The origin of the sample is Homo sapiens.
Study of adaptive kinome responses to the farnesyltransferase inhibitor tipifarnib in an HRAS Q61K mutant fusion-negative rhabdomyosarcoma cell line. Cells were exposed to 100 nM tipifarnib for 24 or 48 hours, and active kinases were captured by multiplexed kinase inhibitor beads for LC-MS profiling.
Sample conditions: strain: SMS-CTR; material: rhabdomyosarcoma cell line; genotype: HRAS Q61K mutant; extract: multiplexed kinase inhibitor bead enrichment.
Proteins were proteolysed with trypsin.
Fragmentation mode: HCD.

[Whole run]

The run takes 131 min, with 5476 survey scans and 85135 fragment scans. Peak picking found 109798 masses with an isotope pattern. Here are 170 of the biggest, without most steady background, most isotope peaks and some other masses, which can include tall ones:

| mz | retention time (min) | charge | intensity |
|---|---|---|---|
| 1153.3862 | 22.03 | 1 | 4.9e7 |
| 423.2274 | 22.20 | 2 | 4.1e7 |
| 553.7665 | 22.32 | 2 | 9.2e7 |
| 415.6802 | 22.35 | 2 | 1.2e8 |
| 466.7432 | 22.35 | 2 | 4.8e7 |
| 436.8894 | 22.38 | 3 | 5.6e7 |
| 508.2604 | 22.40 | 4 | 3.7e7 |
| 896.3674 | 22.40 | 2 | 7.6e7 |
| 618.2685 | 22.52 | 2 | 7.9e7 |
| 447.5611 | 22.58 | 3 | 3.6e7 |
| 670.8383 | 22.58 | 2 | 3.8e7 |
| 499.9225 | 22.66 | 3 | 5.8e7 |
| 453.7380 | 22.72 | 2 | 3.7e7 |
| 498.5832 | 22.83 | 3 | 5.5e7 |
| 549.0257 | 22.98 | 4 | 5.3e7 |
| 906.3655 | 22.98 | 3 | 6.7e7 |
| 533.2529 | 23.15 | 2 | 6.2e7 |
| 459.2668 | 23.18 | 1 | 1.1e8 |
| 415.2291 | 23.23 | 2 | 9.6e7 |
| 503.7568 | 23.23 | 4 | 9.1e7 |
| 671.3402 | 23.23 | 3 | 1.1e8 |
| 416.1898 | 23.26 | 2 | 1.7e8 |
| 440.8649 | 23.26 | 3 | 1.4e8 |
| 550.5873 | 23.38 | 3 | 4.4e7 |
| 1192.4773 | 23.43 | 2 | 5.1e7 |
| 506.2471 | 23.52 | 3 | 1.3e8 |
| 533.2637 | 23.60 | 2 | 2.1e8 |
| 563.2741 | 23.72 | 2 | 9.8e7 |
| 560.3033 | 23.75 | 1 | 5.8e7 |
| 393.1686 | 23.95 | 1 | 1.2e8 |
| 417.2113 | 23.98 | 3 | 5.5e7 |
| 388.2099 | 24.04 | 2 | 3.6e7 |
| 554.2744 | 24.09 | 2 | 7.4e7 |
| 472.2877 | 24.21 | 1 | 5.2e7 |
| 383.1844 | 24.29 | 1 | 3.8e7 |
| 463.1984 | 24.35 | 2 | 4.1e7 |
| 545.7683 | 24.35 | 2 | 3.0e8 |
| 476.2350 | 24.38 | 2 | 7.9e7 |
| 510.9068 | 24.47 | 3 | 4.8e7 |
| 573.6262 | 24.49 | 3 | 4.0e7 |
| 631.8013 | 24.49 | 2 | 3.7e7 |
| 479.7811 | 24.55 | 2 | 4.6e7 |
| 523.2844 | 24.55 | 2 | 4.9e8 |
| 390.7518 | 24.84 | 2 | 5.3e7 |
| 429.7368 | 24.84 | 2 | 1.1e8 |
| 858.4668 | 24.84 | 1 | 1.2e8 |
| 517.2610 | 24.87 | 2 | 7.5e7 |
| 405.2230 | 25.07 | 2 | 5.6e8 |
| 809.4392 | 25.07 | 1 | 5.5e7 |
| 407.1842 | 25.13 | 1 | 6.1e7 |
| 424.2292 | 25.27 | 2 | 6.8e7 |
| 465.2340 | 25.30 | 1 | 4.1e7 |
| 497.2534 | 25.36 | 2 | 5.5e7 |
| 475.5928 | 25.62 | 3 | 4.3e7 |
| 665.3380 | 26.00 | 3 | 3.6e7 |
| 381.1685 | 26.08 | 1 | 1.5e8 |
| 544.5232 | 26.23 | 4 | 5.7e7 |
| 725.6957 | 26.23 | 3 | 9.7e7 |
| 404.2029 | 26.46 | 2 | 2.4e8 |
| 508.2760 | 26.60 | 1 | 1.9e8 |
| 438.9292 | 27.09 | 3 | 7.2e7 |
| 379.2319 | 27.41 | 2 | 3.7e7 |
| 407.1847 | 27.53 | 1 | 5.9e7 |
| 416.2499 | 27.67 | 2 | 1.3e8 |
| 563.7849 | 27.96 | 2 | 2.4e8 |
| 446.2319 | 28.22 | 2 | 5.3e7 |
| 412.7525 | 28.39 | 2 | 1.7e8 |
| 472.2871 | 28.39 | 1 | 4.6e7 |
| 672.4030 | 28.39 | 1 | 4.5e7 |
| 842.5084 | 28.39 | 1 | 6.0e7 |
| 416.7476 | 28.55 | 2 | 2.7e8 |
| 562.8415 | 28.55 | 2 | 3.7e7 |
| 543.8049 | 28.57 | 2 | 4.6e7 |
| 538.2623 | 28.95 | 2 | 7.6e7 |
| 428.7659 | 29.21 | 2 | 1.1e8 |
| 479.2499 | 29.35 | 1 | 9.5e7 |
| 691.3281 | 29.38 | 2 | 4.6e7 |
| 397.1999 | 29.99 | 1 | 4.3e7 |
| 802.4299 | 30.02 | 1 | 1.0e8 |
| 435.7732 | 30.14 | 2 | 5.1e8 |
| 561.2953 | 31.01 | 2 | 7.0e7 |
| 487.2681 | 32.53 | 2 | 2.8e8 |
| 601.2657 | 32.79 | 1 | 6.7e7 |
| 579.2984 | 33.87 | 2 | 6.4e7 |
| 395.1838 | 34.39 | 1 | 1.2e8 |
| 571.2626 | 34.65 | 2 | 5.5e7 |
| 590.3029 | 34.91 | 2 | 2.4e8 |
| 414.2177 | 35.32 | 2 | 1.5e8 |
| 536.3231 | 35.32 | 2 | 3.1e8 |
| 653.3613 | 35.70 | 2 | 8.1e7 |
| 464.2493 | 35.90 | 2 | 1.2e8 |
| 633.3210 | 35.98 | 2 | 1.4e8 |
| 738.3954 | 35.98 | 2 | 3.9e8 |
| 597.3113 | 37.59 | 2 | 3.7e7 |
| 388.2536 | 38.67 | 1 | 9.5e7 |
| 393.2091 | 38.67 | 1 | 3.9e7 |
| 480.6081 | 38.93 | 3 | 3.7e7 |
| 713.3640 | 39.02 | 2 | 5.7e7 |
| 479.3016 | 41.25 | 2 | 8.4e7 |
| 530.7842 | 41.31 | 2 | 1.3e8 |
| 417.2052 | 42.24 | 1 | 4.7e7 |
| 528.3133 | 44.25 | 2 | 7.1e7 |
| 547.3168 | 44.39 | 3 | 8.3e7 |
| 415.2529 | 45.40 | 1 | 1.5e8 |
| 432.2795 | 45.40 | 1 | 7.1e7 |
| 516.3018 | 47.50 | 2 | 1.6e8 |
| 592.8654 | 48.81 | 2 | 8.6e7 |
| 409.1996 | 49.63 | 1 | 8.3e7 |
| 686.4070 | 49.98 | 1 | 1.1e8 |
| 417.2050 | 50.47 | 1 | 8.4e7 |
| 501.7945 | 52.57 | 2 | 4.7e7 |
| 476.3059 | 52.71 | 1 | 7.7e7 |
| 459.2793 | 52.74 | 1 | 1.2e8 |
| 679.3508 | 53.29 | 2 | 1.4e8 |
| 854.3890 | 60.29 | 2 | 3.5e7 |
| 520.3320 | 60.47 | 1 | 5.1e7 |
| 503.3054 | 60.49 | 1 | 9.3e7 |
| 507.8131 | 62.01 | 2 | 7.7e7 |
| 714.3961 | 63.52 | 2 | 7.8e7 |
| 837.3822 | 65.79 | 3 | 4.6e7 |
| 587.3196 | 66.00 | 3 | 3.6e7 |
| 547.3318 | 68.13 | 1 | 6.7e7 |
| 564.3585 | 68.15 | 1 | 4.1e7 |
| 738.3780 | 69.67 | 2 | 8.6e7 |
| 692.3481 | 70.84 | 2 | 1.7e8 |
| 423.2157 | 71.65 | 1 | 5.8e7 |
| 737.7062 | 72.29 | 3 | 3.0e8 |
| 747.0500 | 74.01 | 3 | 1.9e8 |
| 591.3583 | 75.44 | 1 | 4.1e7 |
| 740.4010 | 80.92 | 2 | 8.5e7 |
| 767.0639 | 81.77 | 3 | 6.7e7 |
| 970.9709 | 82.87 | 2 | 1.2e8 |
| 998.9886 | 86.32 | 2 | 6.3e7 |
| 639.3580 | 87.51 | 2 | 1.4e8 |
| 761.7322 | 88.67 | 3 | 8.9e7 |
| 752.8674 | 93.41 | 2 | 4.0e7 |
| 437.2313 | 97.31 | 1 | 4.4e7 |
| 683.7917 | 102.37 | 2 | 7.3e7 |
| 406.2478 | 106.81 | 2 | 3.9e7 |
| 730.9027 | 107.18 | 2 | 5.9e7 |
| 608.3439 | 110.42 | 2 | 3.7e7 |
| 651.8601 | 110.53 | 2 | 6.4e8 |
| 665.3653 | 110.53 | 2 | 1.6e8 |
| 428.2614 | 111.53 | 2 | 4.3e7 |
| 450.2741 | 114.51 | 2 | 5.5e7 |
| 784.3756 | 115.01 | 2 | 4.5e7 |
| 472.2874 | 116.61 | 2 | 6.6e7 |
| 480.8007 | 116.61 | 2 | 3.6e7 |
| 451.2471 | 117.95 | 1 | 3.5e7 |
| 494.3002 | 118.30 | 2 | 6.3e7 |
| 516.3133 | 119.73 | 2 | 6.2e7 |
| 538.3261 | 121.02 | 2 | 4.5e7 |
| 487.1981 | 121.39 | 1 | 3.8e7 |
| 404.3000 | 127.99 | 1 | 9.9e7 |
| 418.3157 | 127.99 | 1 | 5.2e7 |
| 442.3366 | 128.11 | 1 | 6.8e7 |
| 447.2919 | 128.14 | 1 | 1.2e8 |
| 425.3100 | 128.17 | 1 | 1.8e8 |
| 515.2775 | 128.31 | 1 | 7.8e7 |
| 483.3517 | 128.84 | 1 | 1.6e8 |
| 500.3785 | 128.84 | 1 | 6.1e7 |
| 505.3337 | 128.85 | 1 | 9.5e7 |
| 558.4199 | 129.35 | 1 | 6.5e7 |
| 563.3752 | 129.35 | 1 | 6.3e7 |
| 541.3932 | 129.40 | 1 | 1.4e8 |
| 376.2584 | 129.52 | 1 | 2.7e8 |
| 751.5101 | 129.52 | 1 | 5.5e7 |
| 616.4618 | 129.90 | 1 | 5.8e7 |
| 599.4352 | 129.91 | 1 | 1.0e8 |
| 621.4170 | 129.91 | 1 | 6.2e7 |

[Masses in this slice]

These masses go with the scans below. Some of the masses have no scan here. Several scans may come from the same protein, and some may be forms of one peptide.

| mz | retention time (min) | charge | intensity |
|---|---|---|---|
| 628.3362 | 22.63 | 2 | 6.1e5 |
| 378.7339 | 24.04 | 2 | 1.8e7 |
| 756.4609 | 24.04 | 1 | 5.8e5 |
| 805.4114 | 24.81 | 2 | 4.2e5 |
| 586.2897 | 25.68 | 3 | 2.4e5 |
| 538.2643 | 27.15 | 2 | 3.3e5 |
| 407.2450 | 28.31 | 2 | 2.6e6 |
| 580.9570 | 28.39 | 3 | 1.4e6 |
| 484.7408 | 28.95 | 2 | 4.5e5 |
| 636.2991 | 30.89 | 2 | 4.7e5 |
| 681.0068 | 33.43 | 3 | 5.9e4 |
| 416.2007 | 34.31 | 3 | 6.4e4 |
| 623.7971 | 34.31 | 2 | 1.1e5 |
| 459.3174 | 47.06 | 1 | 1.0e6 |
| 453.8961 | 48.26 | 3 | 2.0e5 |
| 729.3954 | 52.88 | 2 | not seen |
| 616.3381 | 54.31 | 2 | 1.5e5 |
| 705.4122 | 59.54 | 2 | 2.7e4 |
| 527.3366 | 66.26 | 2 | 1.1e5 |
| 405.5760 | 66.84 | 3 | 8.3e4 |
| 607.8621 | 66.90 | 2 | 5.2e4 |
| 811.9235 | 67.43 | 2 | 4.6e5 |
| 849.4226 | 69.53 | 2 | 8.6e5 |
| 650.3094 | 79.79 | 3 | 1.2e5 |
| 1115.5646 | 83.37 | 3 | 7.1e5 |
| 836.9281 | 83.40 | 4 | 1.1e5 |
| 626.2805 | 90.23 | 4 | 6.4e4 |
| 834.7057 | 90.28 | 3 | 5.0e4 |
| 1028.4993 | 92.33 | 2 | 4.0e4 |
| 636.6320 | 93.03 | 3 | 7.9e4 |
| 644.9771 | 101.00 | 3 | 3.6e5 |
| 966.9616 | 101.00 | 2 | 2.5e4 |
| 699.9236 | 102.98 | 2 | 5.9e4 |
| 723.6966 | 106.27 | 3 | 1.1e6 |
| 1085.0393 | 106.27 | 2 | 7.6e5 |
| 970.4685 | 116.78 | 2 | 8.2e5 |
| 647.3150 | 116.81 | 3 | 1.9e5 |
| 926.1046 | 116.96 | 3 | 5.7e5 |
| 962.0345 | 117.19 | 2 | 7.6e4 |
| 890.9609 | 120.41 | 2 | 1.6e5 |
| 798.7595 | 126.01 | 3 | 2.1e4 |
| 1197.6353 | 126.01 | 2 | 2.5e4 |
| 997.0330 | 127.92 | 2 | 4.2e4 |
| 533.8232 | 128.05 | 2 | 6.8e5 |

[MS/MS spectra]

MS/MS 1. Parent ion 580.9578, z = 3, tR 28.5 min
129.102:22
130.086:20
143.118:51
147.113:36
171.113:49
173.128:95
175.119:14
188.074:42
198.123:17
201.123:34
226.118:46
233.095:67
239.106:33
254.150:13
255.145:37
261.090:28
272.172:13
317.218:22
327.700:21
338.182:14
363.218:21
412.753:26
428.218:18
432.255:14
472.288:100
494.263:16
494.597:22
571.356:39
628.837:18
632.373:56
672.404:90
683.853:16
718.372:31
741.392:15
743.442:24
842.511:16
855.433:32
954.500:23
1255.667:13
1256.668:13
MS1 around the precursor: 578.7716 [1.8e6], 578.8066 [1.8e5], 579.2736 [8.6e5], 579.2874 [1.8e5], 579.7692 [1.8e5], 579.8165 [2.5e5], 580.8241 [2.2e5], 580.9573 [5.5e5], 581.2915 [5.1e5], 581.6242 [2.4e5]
Possible peptides:
1) MEPQTTVVHNATDGIK [90%]
Identified fragments:
233.095: a2
147.113: y1
855.433: y8
718.372: y7
261.090: b2
954.500: y9
129.102: y1-H2O
317.218: y3
494.597: y14 3+ isotope
130.086: y1-NH3
428.218: y8 2+
683.853: y13-NH3 2+
494.263: y14 3+
1256.668: y12 isotope
1255.667: y12

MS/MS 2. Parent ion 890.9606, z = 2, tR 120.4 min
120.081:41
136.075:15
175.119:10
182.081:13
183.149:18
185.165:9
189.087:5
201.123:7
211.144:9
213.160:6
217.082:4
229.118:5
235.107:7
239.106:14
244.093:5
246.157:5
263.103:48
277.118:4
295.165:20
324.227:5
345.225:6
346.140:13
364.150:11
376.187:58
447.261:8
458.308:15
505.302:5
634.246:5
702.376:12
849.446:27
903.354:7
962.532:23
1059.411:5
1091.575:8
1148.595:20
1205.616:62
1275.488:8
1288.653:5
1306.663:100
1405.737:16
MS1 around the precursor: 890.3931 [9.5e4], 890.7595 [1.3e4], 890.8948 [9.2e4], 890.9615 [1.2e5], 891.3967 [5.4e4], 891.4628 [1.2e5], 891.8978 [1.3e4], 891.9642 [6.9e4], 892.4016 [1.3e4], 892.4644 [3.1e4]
Possible peptides:
1) FDLVTGGELFEDIVAR [99%]
Identified fragments:
1306.663: y12
1205.616: y11
376.187: b3
263.103: b2
120.081: Imm-F
849.446: y7
962.532: y8
1148.595: y10
1405.737: y13
458.308: y4
702.376: y6
175.119: y1
185.165: internal LV-CO
1091.575: y9
201.123: internal VT
235.107: a2
345.225: y3
213.160: internal LV
1288.653: y12-H2O
244.093: internal GGE
229.118: internal DL
246.157: y2
277.118: internal FE

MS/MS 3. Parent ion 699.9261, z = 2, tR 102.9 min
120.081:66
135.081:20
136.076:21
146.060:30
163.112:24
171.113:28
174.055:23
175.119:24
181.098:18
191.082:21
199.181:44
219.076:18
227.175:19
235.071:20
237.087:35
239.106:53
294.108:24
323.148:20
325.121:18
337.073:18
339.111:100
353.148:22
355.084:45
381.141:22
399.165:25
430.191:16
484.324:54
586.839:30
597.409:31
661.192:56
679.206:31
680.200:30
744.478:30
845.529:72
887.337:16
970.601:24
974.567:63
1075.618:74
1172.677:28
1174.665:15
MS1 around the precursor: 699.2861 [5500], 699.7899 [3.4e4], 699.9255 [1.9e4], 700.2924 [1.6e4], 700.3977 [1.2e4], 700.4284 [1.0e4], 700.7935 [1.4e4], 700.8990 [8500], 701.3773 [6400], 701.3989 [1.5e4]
Possible peptides:
1) LLPTETFIPVIR [90%]
Identified fragments:
1075.618: y9
845.529: y7
120.081: Imm-F
974.567: y8
484.324: y4
199.181: a2
597.409: y5
744.478: y6
586.839: y10 2+
1172.677: y10
175.119: y1
227.175: b2

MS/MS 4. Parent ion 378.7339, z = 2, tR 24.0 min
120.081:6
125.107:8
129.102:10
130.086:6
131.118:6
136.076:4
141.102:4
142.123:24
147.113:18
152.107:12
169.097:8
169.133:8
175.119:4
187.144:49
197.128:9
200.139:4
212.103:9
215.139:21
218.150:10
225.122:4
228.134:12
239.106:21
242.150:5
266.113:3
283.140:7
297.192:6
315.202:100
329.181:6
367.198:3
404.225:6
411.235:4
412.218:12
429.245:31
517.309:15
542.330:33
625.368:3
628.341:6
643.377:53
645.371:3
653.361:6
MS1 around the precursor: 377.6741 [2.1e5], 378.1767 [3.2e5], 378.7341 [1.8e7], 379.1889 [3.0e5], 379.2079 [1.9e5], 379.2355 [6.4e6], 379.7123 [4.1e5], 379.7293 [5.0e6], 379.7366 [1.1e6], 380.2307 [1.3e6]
Possible peptides:
1) LTINPAK [99%]
Identified fragments:
315.202: y3
643.377: y6
187.144: a2
542.330: y5
429.245: y4
215.139: b2
147.113: y1
412.218: y4-NH3
228.134: internal IN
218.150: y2
129.102: y1-H2O
197.128: b2-H2O
212.103: internal NP
169.097: internal PA
283.140: internal NPA
130.086: y1-NH3
329.181: internal TIN
297.192: y3-H2O
411.235: y4-H2O
200.139: y2-H2O
141.102: internal PA-CO
625.368: y6-H2O

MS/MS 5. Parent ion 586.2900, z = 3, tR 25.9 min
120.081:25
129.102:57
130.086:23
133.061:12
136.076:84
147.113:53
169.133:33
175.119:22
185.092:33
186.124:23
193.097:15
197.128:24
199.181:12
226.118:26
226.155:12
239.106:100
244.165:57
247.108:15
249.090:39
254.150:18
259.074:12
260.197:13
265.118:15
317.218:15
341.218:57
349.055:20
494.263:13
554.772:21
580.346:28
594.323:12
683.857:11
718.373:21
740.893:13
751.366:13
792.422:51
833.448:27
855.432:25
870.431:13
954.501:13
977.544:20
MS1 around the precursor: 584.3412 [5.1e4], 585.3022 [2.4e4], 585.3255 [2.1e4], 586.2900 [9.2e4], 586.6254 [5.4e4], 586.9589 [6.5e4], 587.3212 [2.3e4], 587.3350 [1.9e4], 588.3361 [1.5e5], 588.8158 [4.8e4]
Against scan 1, the neutral mass is about 16.00 Da heavier. The peaks in common include that scan's y1, y3, y7, y8, y9 and y14 3+.
Possible peptides:
1) M[Oxidation]EPQTTVVHNATDGIK [90%]
Identified fragments:
129.102: y1-H2O
147.113: y1
249.090: a2
855.432: y8
130.086: y1-NH3
718.373: y7
317.218: y3
494.263: y14 3+
740.893: y14 2+
260.197: y2
954.501: y9
259.074: b2-H2O
683.857: y13-NH3 2+

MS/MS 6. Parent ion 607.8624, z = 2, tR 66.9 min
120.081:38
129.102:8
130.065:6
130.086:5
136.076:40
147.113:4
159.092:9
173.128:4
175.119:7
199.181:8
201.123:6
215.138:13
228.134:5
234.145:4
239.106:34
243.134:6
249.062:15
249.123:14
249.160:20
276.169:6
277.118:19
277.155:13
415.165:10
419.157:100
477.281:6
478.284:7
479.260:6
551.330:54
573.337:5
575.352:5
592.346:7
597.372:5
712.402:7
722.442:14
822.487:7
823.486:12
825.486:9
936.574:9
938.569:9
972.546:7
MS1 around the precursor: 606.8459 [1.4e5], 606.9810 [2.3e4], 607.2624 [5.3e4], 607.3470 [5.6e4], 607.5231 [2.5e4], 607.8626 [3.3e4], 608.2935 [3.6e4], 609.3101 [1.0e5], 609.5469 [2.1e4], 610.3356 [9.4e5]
Possible peptides:
1) YLIIDHLISK [95%]
Identified fragments:
136.076: Imm-Y
249.160: a2
277.155: b2
825.486: y7
938.569: y8
129.102: y1-H2O
712.402: y6
479.260: internal IIDH
597.372: y5
130.086: y1-NH3
147.113: y1
234.145: y2

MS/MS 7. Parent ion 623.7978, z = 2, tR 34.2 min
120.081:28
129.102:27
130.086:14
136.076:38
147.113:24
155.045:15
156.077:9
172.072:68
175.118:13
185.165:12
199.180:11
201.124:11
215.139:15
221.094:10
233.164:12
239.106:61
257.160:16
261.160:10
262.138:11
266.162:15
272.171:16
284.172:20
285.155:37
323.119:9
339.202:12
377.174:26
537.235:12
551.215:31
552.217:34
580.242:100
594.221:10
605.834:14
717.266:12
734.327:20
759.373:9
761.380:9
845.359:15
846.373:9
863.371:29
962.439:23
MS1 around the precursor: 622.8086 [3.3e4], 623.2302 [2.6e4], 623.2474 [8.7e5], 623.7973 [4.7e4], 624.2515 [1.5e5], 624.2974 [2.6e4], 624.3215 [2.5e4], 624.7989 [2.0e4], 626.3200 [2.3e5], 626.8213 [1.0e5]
Possible peptides:
1) GNLVEGMDFHK [99%]
Identified fragments:
172.072: b2
285.155: b3
863.371: y7
120.081: Imm-F
129.102: y1-H2O
147.113: y1
962.439: y8
734.327: y6
284.172: y2
257.160: a3
155.045: b2-NH3
845.359: y7-H2O
266.162: y2-H2O
130.086: y1-NH3

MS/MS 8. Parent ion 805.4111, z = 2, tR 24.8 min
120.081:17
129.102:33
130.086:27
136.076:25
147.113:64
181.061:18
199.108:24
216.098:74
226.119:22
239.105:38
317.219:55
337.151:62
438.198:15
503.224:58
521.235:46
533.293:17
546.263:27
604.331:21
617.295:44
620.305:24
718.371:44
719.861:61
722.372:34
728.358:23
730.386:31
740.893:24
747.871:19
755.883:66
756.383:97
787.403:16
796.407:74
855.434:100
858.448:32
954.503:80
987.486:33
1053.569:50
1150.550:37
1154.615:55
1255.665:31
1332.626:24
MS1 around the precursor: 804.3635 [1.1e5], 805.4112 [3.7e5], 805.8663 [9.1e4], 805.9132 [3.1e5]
Against scan 1, this peptide measures about 131.04 Da lighter. Shared peaks include scan 1's y1, y3, y7, y8, y9 and y12.
Possible peptides:
1) EPQTTVVHNATDGIK [99%]
Identified fragments:
855.434: y8
954.503: y9
796.407: precursor-H2O 2+
147.113: y1
337.151: b3-H2O
317.219: y3
1154.615: y11
1053.569: y10
718.371: y7
129.102: y1-H2O
1255.665: y12
130.086: y1-NH3
1332.626: b13-H2O
199.108: a2
740.893: y14 2+
226.119: internal PQ
604.331: y6
533.293: y5
438.198: b4-H2O

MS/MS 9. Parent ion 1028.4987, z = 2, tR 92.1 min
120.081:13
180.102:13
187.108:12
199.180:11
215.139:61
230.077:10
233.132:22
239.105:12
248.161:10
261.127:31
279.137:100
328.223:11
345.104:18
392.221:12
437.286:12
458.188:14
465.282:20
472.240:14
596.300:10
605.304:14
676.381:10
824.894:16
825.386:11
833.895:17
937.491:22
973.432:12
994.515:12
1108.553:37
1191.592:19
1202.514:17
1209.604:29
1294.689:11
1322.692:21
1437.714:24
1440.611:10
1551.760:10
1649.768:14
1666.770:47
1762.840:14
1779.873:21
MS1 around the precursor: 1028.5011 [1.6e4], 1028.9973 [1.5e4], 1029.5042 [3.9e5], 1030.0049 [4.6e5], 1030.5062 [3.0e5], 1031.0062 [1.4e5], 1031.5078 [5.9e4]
Possible peptides:
1) TEQLIEAINNGDFEAYTK [45%]
2) something else [55%]
Identified fragments:
1108.553: b10-H2O
472.240: b4
120.081: Imm-F
994.515: b9-H2O
248.161: y2

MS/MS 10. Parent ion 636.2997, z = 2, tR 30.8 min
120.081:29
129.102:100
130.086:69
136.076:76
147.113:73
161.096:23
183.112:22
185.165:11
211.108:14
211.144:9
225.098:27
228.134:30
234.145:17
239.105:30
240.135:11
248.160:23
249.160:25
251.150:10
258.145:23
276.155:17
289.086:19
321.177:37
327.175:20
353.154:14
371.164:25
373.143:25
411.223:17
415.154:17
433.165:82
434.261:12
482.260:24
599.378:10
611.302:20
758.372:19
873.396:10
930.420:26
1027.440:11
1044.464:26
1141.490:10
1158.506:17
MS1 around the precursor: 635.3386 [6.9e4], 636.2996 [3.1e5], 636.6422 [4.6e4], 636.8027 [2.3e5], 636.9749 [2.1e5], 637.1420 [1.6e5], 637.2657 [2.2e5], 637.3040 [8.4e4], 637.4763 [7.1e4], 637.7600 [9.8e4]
Possible peptides:
1) INNGDFEAYTK [99%]
Identified fragments:
129.102: y1-H2O
136.076: Imm-Y
147.113: y1
130.086: y1-NH3
228.134: b2
120.081: Imm-F
930.420: y8
1044.464: y9
482.260: y4
248.160: y2
611.302: y5
758.372: y6
411.223: y3
1158.506: y10
211.108: b2-NH3
1027.440: y9-NH3
1141.490: y10-NH3
873.396: y7

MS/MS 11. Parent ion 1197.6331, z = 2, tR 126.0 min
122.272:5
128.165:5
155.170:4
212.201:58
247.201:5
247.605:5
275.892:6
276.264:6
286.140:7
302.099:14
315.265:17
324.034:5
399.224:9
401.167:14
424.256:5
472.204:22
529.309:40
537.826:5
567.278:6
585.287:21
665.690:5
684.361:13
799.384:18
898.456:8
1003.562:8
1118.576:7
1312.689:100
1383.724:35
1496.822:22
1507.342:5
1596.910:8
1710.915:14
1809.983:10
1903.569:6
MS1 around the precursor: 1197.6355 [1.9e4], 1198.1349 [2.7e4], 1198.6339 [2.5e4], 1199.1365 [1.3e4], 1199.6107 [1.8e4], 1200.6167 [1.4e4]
Possible peptides:
1) DDAVALVDVIAPPDFVLDSPIGR [99%]
Identified fragments:
1312.689: y12
529.309: y5
1383.724: y13
472.204: b5
1496.822: y14
585.287: b6
799.384: b8
401.167: b4
1710.915: y16
302.099: b3
684.361: b7
1809.983: y17
399.224: internal ALVD
1003.562: y9
898.456: b9
286.140: internal DAV
1118.576: y10
567.278: b6-H2O

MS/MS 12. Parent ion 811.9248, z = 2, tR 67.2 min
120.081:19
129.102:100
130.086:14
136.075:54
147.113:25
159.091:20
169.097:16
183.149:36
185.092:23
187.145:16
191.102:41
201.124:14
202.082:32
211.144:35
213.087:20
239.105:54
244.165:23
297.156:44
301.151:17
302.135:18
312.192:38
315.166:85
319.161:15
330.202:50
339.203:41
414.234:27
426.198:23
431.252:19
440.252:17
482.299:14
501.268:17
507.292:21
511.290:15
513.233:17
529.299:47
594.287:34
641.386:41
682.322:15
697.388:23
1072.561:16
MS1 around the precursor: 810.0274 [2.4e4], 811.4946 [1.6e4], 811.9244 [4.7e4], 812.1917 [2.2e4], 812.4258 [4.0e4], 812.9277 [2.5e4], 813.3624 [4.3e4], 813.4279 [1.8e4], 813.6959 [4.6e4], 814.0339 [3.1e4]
Possible peptides:
1) NSLVSPAQEPAPLQTA [99%]
Identified fragments:
315.166: b3
529.299: y5
297.156: b3-H2O
339.203: internal PLQ
191.102: y2
594.287: internal PAQEPA
202.082: b2
414.234: b4
697.388: y7
426.198: internal PAQE
507.292: internal PAPLQ
302.135: y3-NH3
501.268: b5
440.252: internal PLQT
301.151: y3-H2O
319.161: y3
511.290: y5-H2O

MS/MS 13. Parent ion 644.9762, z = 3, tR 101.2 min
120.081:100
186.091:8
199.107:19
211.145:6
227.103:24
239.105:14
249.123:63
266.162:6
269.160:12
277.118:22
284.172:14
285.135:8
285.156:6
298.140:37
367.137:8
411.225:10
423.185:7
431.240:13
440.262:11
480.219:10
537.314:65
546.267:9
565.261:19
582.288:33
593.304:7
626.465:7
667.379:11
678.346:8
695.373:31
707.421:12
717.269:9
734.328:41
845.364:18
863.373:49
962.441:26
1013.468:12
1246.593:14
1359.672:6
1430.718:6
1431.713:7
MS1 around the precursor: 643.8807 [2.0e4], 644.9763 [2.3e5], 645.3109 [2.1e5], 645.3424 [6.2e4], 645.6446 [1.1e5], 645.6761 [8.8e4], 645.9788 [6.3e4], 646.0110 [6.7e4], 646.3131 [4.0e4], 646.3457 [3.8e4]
Against scan 7, the neutral mass is about 686.33 Da heavier. Shared peaks include scan 7's y2, y6, y7 and y8.
Possible peptides:
1) FEPEALGNLVEGMDFHK [99%]
Identified fragments:
120.081: Imm-F
249.123: a2
863.373: y7
734.328: y6
298.140: internal PEA
582.288: internal PEALGN
962.441: y8
227.103: internal EP
277.118: b2
199.107: internal EP-CO
845.364: y7-H2O
1246.593: y11
284.172: y2
431.240: y3
411.225: internal PEAL
546.267: y4
285.135: internal FH
1431.713: y13 isotope
423.185: y7-H2O 2+
285.156: internal LGN
1430.718: y13
266.162: y2-H2O
1359.672: y12

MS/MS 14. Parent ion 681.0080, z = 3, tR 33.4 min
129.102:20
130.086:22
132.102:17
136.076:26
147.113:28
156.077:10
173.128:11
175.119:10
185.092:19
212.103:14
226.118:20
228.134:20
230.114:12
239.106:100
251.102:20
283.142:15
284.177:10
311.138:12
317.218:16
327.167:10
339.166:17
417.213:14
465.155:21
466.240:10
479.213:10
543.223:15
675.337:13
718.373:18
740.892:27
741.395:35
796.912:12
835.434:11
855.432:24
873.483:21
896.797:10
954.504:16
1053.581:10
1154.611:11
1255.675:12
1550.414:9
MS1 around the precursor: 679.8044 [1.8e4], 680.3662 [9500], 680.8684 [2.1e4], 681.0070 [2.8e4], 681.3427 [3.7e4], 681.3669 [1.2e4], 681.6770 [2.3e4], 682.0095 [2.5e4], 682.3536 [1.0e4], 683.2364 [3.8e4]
Compared with scan 1, the neutral mass is about 300.15 Da heavier. Recurring here: scan 1's y1, y3, y7, y8, y9 and y12.
Possible peptides:
1) QTAMEPQTTVVHNATDGIK [99%]
Identified fragments:
741.395: y14 2+ isotope
147.113: y1
740.892: y14 2+
855.432: y8
130.086: y1-NH3
129.102: y1-H2O
718.373: y7
954.504: y9
317.218: y3
283.142: b3-H2O
543.223: b5-H2O
212.103: b2-H2O
675.337: precursor-NH3 3+
1255.675: y12
230.114: b2
1154.611: y11
327.167: internal PQT

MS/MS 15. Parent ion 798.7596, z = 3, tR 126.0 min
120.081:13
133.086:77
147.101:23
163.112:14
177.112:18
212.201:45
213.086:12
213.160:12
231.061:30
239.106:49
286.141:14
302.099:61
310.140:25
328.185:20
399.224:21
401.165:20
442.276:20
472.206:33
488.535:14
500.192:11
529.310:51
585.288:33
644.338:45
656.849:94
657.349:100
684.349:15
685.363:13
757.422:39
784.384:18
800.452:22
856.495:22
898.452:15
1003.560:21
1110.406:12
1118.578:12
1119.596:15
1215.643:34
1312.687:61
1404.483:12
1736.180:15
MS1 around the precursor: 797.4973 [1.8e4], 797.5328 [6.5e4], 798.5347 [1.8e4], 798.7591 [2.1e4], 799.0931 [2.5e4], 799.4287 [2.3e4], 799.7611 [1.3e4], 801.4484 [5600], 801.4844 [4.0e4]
Same neutral mass as scan 11, in a different charge state and at about the same time. Shared peaks include that scan's b5, b6, b7, b9, y5, y9, y10 and y12.
Possible peptides:
1) DDAVALVDVIAPPDFVLDSPIGR [99%]
Identified fragments:
657.349: y12 2+ isotope
656.849: y12 2+
302.099: b3
1312.687: y12
529.310: y5
644.338: y6
757.422: y7
1215.643: y11
585.288: b6
472.206: b5
231.061: b2
310.140: internal PPD
856.495: y8
1003.560: y9
399.224: internal ALVD
401.165: b4
442.276: y4
328.185: internal LVD
684.349: b7
898.452: b9
286.141: internal DAV
120.081: Imm-F
1118.578: y10
213.160: internal LV
213.086: internal PD

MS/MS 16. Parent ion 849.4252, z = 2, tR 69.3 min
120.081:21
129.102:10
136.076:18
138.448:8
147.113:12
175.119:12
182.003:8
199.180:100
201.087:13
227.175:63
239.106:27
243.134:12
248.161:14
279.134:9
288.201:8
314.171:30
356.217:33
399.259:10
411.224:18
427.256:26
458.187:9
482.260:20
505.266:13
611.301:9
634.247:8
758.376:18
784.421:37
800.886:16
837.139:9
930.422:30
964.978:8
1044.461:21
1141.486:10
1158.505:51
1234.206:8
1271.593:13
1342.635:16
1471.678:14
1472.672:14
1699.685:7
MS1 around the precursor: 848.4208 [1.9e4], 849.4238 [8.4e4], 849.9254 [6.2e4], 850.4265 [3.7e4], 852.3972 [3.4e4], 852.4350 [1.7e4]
Compared with scan 10, the neutral mass is about 426.25 Da heavier. The peaks in common include that scan's y2, y3, y4, y5, y6, y8, y9 and y10.
Possible peptides:
1) LIEAINNGDFEAYTK [99%]
Identified fragments:
199.180: a2
227.175: b2
1158.505: y10
356.217: b3
314.171: internal IEA
930.422: y8
427.256: b4
1044.461: y9
120.081: Imm-F
482.260: y4
136.076: Imm-Y
411.224: y3
758.376: y6
1342.635: y12
1472.672: y13 isotope
248.161: y2
1471.678: y13
201.087: internal EA
1271.593: y11
147.113: y1
243.134: internal IE
129.102: y1-H2O
1141.486: y10-NH3
399.259: a4
611.301: y5

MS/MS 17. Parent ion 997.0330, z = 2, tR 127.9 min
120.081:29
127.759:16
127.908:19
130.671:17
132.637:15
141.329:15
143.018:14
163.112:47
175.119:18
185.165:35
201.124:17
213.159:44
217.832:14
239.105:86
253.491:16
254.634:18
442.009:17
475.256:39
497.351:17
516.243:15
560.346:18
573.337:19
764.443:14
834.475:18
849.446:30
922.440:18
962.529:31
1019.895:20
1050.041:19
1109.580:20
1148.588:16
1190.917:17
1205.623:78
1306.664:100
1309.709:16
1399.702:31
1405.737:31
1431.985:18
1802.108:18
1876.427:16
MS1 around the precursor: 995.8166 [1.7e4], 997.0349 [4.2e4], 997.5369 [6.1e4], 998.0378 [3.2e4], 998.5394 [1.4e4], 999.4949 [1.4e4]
Against scan 2, this peptide measures about 212.14 Da heavier. The peaks in common include scan 2's y1, y7, y8, y10, y11, y12 and y13. Moved by the same mass: that scan's b2 to 475.256 (b4 here).
Possible peptides:
1) LVFDLVTGGELFEDIVAR [99%]
Identified fragments:
1306.664: y12
1205.623: y11
213.159: b2
475.256: b4
185.165: a2
962.529: y8
1405.737: y13
849.446: y7
120.081: Imm-F
573.337: y5
175.119: y1
201.124: internal VT
1148.588: y10

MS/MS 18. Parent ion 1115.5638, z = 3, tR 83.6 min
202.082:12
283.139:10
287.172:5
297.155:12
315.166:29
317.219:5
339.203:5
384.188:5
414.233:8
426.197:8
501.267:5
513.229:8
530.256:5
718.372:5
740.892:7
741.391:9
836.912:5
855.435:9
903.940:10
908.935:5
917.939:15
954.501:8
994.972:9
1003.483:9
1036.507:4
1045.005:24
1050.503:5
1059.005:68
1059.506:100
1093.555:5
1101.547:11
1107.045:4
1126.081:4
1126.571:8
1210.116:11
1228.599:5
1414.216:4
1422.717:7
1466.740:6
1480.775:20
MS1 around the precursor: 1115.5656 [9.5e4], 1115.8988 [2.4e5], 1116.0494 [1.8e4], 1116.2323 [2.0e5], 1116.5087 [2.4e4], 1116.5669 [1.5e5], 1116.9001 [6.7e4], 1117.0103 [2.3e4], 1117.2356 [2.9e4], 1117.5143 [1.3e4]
Against scan 14, the neutral mass is about 1303.67 Da heavier. Shared peaks include scan 14's y3, y7, y8, y9 and y14 2+.
Possible peptides:
1) NSLVSPAQEPAPLQTAMEPQTTVVHNATDGIK [90%]
Identified fragments:
315.166: b3
1480.775: y14
297.155: b3-H2O
202.082: b2
1210.116: y23 2+
855.435: y8
741.391: y14 2+ isotope
414.233: b4
954.501: y9
426.197: internal PAQE
1422.717: y27 2+
740.892: y14 2+
718.372: y7
287.172: a3
317.219: y3
384.188: internal SPAQ
501.267: b5
339.203: internal PLQ
1414.216: y27-NH3 2+
1126.081: y21 2+

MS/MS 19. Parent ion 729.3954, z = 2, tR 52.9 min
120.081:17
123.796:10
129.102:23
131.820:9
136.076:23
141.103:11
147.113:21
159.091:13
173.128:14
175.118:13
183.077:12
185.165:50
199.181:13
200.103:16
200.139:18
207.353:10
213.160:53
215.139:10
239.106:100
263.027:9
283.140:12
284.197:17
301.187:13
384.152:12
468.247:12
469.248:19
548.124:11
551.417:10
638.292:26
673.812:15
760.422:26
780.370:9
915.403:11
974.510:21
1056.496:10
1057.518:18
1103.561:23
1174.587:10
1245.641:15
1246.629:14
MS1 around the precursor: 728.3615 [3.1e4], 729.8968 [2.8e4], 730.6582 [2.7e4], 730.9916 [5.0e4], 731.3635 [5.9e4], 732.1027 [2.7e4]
Possible peptides:
1) LVAAEDVSDNIIAK [90%]
Identified fragments:
213.160: b2
185.165: a2
760.422: y7
129.102: y1-H2O
1103.561: y10
147.113: y1
974.510: y9
200.139: y2-H2O
284.197: b3
1245.641: y12
1174.587: y11

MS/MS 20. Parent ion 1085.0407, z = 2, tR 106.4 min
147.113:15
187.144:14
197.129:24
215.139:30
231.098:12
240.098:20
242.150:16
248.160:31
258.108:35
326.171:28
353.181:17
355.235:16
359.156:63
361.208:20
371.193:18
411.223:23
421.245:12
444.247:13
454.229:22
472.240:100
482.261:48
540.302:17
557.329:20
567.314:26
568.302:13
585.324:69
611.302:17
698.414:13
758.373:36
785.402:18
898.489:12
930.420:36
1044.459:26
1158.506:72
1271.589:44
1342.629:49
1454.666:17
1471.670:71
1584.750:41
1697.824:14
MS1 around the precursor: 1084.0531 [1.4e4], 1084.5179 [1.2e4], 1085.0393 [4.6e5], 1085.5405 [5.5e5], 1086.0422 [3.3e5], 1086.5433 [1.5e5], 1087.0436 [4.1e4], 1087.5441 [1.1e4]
Compared with scan 16, the neutral mass is about 471.23 Da heavier. Recurring here: scan 16's y5, y6, y8, y9, y10, y11, y12 and y13. Shifted by that mass: that scan's b2 to 698.414 (b6 here), b4 to 898.489 (b8 here).
Possible peptides:
1) ITEQLIEAINNGDFEAYTK [99%]
Identified fragments:
472.240: b4
1158.506: y10
1471.670: y13
585.324: b5
359.156: internal TEQ
1342.629: y12
482.261: y4
1271.589: y11
1584.750: y14
930.420: y8
758.373: y6
258.108: internal EQ
248.160: y2
215.139: b2
326.171: b3-H2O
567.314: b5-H2O
1044.459: y9
197.129: b2-H2O
411.223: y3
454.229: b4-H2O
240.098: internal EQ-H2O
557.329: a5
371.193: internal EQL
353.181: internal EQL-H2O
611.302: y5
242.150: internal QL
355.235: internal QLI
147.113: y1
187.144: a2
1697.824: y15
444.247: a4
568.302: b5-NH3
698.414: b6
231.098: internal TE
898.489: b8

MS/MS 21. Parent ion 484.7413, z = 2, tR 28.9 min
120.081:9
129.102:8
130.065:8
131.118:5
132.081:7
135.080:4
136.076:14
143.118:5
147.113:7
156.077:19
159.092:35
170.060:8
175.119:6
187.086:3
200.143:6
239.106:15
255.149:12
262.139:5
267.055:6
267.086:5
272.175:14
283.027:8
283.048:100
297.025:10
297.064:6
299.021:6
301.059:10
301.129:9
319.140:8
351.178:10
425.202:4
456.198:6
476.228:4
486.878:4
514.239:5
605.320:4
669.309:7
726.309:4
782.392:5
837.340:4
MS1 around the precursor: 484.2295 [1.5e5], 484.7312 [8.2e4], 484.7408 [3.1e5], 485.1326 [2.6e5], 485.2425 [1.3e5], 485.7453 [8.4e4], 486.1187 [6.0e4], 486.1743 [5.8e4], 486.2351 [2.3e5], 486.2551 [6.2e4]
Possible peptides:
1) WLNVHYH [90%]
Identified fragments:
159.092: Imm-W
156.077: y1
272.175: a2
136.076: Imm-Y
351.178: internal NVH
301.129: y2-H2O
319.140: y2
669.309: y5
456.198: y3
782.392: y6
514.239: internal NVHY
476.228: precursor-NH3 2+

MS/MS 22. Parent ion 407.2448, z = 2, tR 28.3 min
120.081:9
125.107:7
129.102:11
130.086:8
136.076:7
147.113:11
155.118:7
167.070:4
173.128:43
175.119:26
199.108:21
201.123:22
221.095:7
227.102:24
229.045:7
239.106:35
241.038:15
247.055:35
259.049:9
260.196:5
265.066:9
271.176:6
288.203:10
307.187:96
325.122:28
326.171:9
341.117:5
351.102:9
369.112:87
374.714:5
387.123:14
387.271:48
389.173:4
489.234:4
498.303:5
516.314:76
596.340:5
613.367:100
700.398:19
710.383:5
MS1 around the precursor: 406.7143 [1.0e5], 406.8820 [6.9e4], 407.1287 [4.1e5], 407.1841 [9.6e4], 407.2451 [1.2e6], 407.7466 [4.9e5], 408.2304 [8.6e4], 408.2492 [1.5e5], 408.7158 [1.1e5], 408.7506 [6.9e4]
Possible peptides:
1) LSPEVLR [99%]
Identified fragments:
613.367: y5
307.187: y5 2+
516.314: y4
387.271: y3
173.128: a2
175.119: y1
227.102: internal PE
201.123: b2
199.108: internal PE-CO
700.398: y6
288.203: y2
326.171: internal PEV
271.176: y2-NH3
596.340: y5-NH3
498.303: y4-H2O

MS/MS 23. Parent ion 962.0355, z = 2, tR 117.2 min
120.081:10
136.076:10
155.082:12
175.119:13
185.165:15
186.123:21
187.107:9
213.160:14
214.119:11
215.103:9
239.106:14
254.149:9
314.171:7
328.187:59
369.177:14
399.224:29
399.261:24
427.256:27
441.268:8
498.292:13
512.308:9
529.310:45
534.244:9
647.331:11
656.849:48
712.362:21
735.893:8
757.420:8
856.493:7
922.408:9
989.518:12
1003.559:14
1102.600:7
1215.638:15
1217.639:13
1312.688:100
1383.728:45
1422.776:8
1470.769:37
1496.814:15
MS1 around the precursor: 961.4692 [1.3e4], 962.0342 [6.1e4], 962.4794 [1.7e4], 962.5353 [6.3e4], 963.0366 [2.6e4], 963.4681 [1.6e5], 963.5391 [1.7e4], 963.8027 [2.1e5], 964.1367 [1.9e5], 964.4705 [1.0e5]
Against scan 11, the neutral mass is about 471.20 Da lighter. The peaks in common include that scan's y5, y9, y12, y13 and y14. Moved by the same mass: that scan's b7 to 213.160 (b2 here), b8 to 328.187 (b3 here), b9 to 427.256 (b4 here).
Possible peptides:
1) LVDVIAPPDFVLDSPIGR [99%]
Identified fragments:
1312.688: y12
328.187: b3
656.849: y12 2+
529.310: y5
1383.728: y13
399.224: internal DVIA
427.256: b4
399.261: a4
1496.814: y14
185.165: a2
1215.638: y11
1003.559: y9
213.160: b2
175.119: y1
120.081: Imm-F
215.103: internal VD
187.107: internal VD-CO
757.420: y7
314.171: internal VDV
856.493: y8

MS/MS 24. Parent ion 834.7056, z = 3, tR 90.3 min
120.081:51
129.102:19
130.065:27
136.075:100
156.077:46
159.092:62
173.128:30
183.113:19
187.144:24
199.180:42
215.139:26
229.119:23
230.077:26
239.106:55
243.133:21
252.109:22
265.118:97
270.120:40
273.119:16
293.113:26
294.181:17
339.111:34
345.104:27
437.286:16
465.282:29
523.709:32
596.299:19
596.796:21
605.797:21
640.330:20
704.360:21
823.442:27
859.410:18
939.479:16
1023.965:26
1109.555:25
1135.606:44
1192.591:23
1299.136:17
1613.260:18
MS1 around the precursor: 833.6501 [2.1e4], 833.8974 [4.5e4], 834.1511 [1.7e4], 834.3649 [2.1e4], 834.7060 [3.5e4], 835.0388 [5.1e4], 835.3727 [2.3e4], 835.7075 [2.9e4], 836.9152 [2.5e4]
Possible peptides:
1) EYYSEADASHC[Carbamidomethyl]IHQILESVNH [85%]
2) something else [15%]
Identified fragments:
136.075: Imm-Y
265.118: a2
156.077: y1
270.120: y2
293.113: b2
252.109: y2-H2O

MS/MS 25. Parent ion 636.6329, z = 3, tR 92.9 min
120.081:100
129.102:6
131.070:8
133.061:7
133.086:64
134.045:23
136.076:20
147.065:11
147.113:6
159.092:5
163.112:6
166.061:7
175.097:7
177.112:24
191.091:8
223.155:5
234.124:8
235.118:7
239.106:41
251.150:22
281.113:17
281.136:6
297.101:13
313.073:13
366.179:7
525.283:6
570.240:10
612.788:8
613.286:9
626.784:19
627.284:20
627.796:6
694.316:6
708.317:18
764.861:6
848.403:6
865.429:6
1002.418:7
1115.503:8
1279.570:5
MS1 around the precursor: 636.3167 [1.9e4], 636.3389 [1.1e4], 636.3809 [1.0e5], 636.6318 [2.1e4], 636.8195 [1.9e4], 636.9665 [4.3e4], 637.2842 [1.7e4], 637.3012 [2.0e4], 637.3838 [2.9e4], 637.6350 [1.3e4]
Possible peptides:
1) LHDSISEEGFHYLVFD [99%]
Identified fragments:
120.081: Imm-F
134.045: y1
251.150: b2
136.076: Imm-Y
627.284: b11 2+ isotope
626.784: b11 2+
708.317: b12 2+
281.113: y2
1115.503: b10
366.179: b3
764.861: b13 2+
223.155: a2

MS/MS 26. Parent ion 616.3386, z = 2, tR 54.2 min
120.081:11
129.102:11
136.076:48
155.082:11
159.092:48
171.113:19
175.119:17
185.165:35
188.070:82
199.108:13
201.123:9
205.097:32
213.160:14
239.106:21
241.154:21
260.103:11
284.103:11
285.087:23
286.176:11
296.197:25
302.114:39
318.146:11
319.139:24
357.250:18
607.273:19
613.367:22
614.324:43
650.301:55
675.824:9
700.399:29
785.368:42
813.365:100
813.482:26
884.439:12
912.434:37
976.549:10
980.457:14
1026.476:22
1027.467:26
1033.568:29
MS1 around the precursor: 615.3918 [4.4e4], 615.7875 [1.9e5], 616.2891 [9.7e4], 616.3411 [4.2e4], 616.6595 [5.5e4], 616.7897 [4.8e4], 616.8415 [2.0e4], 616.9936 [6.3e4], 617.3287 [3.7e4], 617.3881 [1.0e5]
Relative to scan 22, the neutral mass is about 418.19 Da heavier. Shared peaks include that scan's y1, y5 and y6.
Possible peptides:
1) TPGYLSPEVLR [99%]
Identified fragments:
136.076: Imm-Y
700.399: y6
1033.568: y9
813.482: y7
613.367: y5
171.113: a2
175.119: y1
199.108: b2
318.146: internal PGY
976.549: y8

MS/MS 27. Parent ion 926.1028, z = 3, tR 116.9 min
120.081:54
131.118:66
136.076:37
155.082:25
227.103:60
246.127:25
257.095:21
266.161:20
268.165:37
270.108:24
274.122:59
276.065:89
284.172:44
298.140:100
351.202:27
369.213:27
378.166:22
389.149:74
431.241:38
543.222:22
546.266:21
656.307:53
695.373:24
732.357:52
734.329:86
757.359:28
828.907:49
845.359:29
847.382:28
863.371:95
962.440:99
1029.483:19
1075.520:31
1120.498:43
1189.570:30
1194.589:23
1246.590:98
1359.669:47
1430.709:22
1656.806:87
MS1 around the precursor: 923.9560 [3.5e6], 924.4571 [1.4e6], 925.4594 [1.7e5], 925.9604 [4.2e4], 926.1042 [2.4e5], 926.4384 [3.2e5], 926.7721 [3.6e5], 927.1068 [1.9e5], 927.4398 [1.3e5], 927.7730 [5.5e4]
Against scan 13, the neutral mass is about 843.38 Da heavier. The peaks in common include scan 13's y3, y4, y6, y7, y8, y11, y12 and y13. Shifted by that mass: that scan's b2 to 1120.498 (b10 here).
Possible peptides:
1) IC[Carbamidomethyl]DPGLTSFEPEALGNLVEGMDFHK [99%]
Identified fragments:
298.140: internal PEA
962.440: y8
1246.590: y11
863.371: y7
276.065: internal C[Carbamidomethyl]D
1656.806: y15
734.329: y6
389.149: b3
227.103: internal EP
274.122: b2
120.081: Imm-F
656.307: b6
828.907: y15 2+
1359.669: y12
284.172: y2
1120.498: b10
431.241: y3
268.165: internal PGL
1075.520: y9
1189.570: y10
845.359: y7-H2O
757.359: b7
369.213: internal PGLT
246.127: a2
155.082: internal PG
270.108: internal DPG
1194.589: y22 2+
543.222: b5
1430.709: y13
546.266: y4
266.161: y2-H2O

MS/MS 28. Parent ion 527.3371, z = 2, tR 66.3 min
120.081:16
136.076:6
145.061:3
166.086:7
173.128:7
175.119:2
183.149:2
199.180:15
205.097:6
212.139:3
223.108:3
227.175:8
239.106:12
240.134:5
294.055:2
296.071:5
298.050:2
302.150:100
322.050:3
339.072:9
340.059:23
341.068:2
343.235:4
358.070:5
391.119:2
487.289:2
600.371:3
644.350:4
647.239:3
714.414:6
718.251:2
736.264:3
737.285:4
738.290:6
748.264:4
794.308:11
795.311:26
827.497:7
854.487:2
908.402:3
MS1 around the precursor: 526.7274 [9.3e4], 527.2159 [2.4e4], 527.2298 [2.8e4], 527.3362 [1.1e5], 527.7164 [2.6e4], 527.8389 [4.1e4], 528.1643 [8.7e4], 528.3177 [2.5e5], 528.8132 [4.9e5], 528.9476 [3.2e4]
Possible peptides:
1) LLINLGSPVK [90%]
Identified fragments:
199.180: a2
227.175: b2
827.497: y8
714.414: y7
343.235: y3
600.371: y6
487.289: y5

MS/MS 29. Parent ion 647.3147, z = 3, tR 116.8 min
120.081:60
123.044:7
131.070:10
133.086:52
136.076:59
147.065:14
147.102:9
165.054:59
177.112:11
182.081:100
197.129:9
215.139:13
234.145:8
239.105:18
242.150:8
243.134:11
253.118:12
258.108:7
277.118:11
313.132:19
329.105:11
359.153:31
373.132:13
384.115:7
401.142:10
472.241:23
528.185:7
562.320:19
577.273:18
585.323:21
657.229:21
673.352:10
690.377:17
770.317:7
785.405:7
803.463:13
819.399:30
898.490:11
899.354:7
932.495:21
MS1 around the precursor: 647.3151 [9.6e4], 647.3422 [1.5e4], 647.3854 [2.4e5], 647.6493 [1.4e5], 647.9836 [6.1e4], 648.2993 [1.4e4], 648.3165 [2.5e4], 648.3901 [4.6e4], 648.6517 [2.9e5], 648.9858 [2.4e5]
Compared with scan 20, this peptide measures about 229.14 Da lighter. Recurring here: that scan's b2, b4, b5 and b8. Shifted by that mass: scan 20's y3 to 182.081 (y1 here), y4 to 253.118 (y2 here).
Possible peptides:
1) ITEQLIEAINNGDFEAY [90%]
Identified fragments:
182.081: y1
120.081: Imm-F
136.076: Imm-Y
472.241: b4
585.323: b5
215.139: b2
253.118: y2
898.490: b8
401.142: internal NNGD
197.129: b2-H2O

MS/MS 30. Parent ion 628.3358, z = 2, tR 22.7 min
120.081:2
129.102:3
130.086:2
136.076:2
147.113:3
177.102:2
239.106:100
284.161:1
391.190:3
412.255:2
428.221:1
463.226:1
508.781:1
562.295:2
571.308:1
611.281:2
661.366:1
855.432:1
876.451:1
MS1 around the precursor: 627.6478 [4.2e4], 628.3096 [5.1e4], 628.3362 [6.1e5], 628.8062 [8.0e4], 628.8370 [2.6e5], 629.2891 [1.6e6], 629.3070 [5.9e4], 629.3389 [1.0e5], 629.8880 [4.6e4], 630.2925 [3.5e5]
Against scan 1, this peptide measures about 485.19 Da lighter. The peaks in common include scan 1's y1, y8 and y8 2+.
Possible peptides:
1) TTVVHNATDGIK [60%]
2) something else [40%]
Identified fragments:
129.102: y1-H2O
147.113: y1
130.086: y1-NH3
284.161: b3-H2O
855.432: y8
428.221: y8 2+

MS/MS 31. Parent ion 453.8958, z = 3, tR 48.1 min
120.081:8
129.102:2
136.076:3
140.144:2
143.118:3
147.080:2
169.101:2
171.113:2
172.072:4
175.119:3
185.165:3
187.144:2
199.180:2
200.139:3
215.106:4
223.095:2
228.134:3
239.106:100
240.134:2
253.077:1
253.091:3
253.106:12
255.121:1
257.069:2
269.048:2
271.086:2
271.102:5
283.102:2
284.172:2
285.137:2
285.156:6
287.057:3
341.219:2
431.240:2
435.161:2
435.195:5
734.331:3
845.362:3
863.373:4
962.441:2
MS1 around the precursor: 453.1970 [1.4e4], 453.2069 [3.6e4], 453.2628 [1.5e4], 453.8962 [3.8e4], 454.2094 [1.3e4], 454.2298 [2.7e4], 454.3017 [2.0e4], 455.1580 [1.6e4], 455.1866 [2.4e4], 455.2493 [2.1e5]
Against scan 7, the neutral mass is about 113.08 Da heavier. Shared peaks include scan 7's y2, y6, y7 and y8. Moved by the same mass: that scan's b2 to 285.156 (b3 here).
Possible peptides:
1) LGNLVEGMDFHK [98%]
Identified fragments:
120.081: Imm-F
285.156: b3
863.373: y7
734.331: y6
143.118: a2
845.362: y7-H2O
962.441: y8
129.102: y1-H2O
284.172: y2
171.113: b2
431.240: y3

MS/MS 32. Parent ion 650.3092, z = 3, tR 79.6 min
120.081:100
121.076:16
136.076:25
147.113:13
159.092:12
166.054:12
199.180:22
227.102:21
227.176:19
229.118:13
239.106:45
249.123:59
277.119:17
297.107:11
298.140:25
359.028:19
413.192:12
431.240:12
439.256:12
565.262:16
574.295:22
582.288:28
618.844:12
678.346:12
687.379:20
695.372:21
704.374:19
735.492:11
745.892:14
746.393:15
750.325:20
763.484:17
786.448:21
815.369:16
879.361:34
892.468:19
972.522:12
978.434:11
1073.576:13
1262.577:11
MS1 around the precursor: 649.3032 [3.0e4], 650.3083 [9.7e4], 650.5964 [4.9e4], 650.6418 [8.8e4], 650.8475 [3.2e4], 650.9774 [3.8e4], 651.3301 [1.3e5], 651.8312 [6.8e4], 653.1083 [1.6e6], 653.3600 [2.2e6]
Relative to scan 13, the neutral mass is about 16.00 Da heavier. Shared peaks include scan 13's b2 and y3. Shifted by that mass: that scan's y6 to 750.325, y7 to 879.361, y8 to 978.434, y11 to 1262.577.
Possible peptides:
1) FEPEALGNLVEGM[Oxidation]DFHK [90%]
Identified fragments:
120.081: Imm-F
249.123: a2
879.361: y7
582.288: internal PEALGN
298.140: internal PEA
750.325: y6
277.119: b2
815.369: y7-CH4SO
147.113: y1
431.240: y3
978.434: y8
1262.577: y11

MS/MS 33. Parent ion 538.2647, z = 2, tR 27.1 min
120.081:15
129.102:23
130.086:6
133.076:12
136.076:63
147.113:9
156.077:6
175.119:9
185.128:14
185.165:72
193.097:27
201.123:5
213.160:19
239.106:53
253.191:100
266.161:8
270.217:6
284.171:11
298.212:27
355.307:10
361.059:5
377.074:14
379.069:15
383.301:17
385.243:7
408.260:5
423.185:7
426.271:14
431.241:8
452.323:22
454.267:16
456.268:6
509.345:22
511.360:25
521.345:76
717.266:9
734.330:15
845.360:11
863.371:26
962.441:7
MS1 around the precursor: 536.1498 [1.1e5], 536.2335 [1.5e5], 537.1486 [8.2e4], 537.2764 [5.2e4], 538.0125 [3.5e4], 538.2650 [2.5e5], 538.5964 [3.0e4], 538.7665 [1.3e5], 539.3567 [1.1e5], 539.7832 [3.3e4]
Compared with scan 7, this peptide measures about 171.07 Da lighter. Recurring here: scan 7's y1, y2, y6, y7 and y8.
Possible peptides:
1) LVEGMDFHK [99%]
Identified fragments:
185.165: a2
863.371: y7
129.102: y1-H2O
213.160: b2
734.330: y6
120.081: Imm-F
284.171: y2
845.360: y7-H2O
147.113: y1
431.241: y3
266.161: y2-H2O
423.185: y7-H2O 2+
962.441: y8
130.086: y1-NH3

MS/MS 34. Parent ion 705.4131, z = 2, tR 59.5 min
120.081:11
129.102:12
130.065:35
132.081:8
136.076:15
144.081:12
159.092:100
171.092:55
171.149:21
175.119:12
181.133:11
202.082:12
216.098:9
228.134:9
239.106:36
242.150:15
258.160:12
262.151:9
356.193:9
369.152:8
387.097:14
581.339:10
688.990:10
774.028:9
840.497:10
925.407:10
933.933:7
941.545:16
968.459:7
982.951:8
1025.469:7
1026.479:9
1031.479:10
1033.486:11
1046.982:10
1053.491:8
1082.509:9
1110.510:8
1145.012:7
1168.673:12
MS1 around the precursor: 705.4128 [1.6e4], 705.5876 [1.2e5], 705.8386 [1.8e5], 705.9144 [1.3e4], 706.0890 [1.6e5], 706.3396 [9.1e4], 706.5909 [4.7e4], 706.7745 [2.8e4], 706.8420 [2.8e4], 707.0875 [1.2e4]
Possible peptides:
1) LQNLTAAEVVVPR [70%]
2) something else [30%]
Identified fragments:
941.545: y9
242.150: b2
175.119: y1
1168.673: y11
840.497: y8
356.193: b3

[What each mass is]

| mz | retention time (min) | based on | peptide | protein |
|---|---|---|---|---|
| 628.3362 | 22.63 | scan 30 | TTVVHNATDGIK (uncertain) | CAMK2G, if the peptide is right |
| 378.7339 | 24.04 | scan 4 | LTINPAK | CAMK2G (or a close relative) |
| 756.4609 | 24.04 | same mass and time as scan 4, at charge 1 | LTINPAK | CAMK2G (or a close relative) |
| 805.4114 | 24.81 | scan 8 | EPQTTVVHNATDGIK | CAMK2G |
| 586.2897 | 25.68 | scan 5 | M[Oxidation]EPQTTVVHNATDGIK | CAMK2G |
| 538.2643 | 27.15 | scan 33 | LVEGMDFHK | CAMK2G |
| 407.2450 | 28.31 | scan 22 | LSPEVLR | CAMK2G (or a close relative) |
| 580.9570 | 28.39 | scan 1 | MEPQTTVVHNATDGIK | CAMK2G |
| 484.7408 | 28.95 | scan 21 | WLNVHYH | CAMK2G |
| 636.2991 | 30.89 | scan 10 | INNGDFEAYTK | CAMK2G (or a close relative) |
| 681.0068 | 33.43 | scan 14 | QTAMEPQTTVVHNATDGIK | CAMK2G |
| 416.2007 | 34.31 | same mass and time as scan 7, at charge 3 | GNLVEGMDFHK | CAMK2G |
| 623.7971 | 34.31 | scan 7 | GNLVEGMDFHK | CAMK2G |
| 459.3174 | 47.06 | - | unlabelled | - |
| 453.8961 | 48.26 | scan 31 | LGNLVEGMDFHK | CAMK2G |
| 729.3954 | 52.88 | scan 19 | LVAAEDVSDNIIAK | HEATR1 |
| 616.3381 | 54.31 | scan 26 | TPGYLSPEVLR | CAMK2G (or a close relative) |
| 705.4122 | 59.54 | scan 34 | LQNLTAAEVVVPR (uncertain) | IGF2BP1, if the peptide is right |
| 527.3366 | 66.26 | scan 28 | LLINLGSPVK | HEATR1 |
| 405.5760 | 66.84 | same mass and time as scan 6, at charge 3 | YLIIDHLISK | HEATR1 |
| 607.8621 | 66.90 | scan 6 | YLIIDHLISK | HEATR1 |
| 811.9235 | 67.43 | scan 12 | NSLVSPAQEPAPLQTA | CAMK2G |
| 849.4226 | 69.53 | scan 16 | LIEAINNGDFEAYTK | CAMK2G (or a close relative) |
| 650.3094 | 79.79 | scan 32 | FEPEALGNLVEGM[Oxidation]DFHK | CAMK2G |
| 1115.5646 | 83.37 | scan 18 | NSLVSPAQEPAPLQTAMEPQTTVVHNATDGIK | CAMK2G |
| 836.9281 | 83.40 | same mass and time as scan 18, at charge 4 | NSLVSPAQEPAPLQTAMEPQTTVVHNATDGIK | CAMK2G |
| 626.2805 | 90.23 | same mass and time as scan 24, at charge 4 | EYYSEADASHC[Carbamidomethyl]IHQILESVNH | CAMK2G |
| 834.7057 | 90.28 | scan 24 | EYYSEADASHC[Carbamidomethyl]IHQILESVNH | CAMK2G |
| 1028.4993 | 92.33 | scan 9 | TEQLIEAINNGDFEAYTK (only a guess) | CAMK2G (or a close relative), if the peptide is right |
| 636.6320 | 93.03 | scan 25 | LHDSISEEGFHYLVFD | CAMK2G (or a close relative) |
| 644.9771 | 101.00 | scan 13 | FEPEALGNLVEGMDFHK | CAMK2G |
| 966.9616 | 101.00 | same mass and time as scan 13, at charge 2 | FEPEALGNLVEGMDFHK | CAMK2G |
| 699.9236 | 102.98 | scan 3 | LLPTETFIPVIR | HEATR1 |
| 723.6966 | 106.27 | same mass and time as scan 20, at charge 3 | ITEQLIEAINNGDFEAYTK | CAMK2G |
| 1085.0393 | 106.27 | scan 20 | ITEQLIEAINNGDFEAYTK | CAMK2G |
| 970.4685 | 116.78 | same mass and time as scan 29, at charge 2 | ITEQLIEAINNGDFEAY | CAMK2G |
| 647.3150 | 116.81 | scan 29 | ITEQLIEAINNGDFEAY | CAMK2G |
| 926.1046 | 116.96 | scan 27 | IC[Carbamidomethyl]DPGLTSFEPEALGNLVEGMDFHK | CAMK2G |
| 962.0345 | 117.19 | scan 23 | LVDVIAPPDFVLDSPIGR | ACOX3 |
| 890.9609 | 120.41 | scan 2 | FDLVTGGELFEDIVAR | CAMK2G (or a close relative) |
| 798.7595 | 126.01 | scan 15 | DDAVALVDVIAPPDFVLDSPIGR | ACOX3 |
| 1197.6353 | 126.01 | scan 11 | DDAVALVDVIAPPDFVLDSPIGR | ACOX3 |
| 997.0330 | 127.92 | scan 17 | LVFDLVTGGELFEDIVAR | CAMK2G (or a close relative) |
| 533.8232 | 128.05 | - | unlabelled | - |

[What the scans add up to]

- Scans 1, 2, 4, 5, 7, 8, 10, 12, 13, 14, 16, 17, 18, 20, 21, 22, 24, 25, 26, 27, 29, 31, 32 and 33: 22 peptides of Calcium/calmodulin-dependent protein kinase type II subunit gamma (CAMK2G, Q13555). These scans cover residues 76-126, 177-187, 253-259, 348-379, 433-476 and 542-548 of its 558 residues. 8 of the peptides could also come from a close relative. Scans 9 and 30 may belong here too.
- Scans 3, 6, 19 and 28: 4 peptides of HEAT repeat-containing protein 1 (HEATR1, Q9H583). These scans cover residues 228-241, 923-932, 953-962 and 1594-1605 of its 2144 residues.
- Scans 11, 15 and 23: 2 peptides of Peroxisomal acyl-coenzyme A oxidase 3 (ACOX3, O15254). These scans cover residues 635-657 of its 700 residues.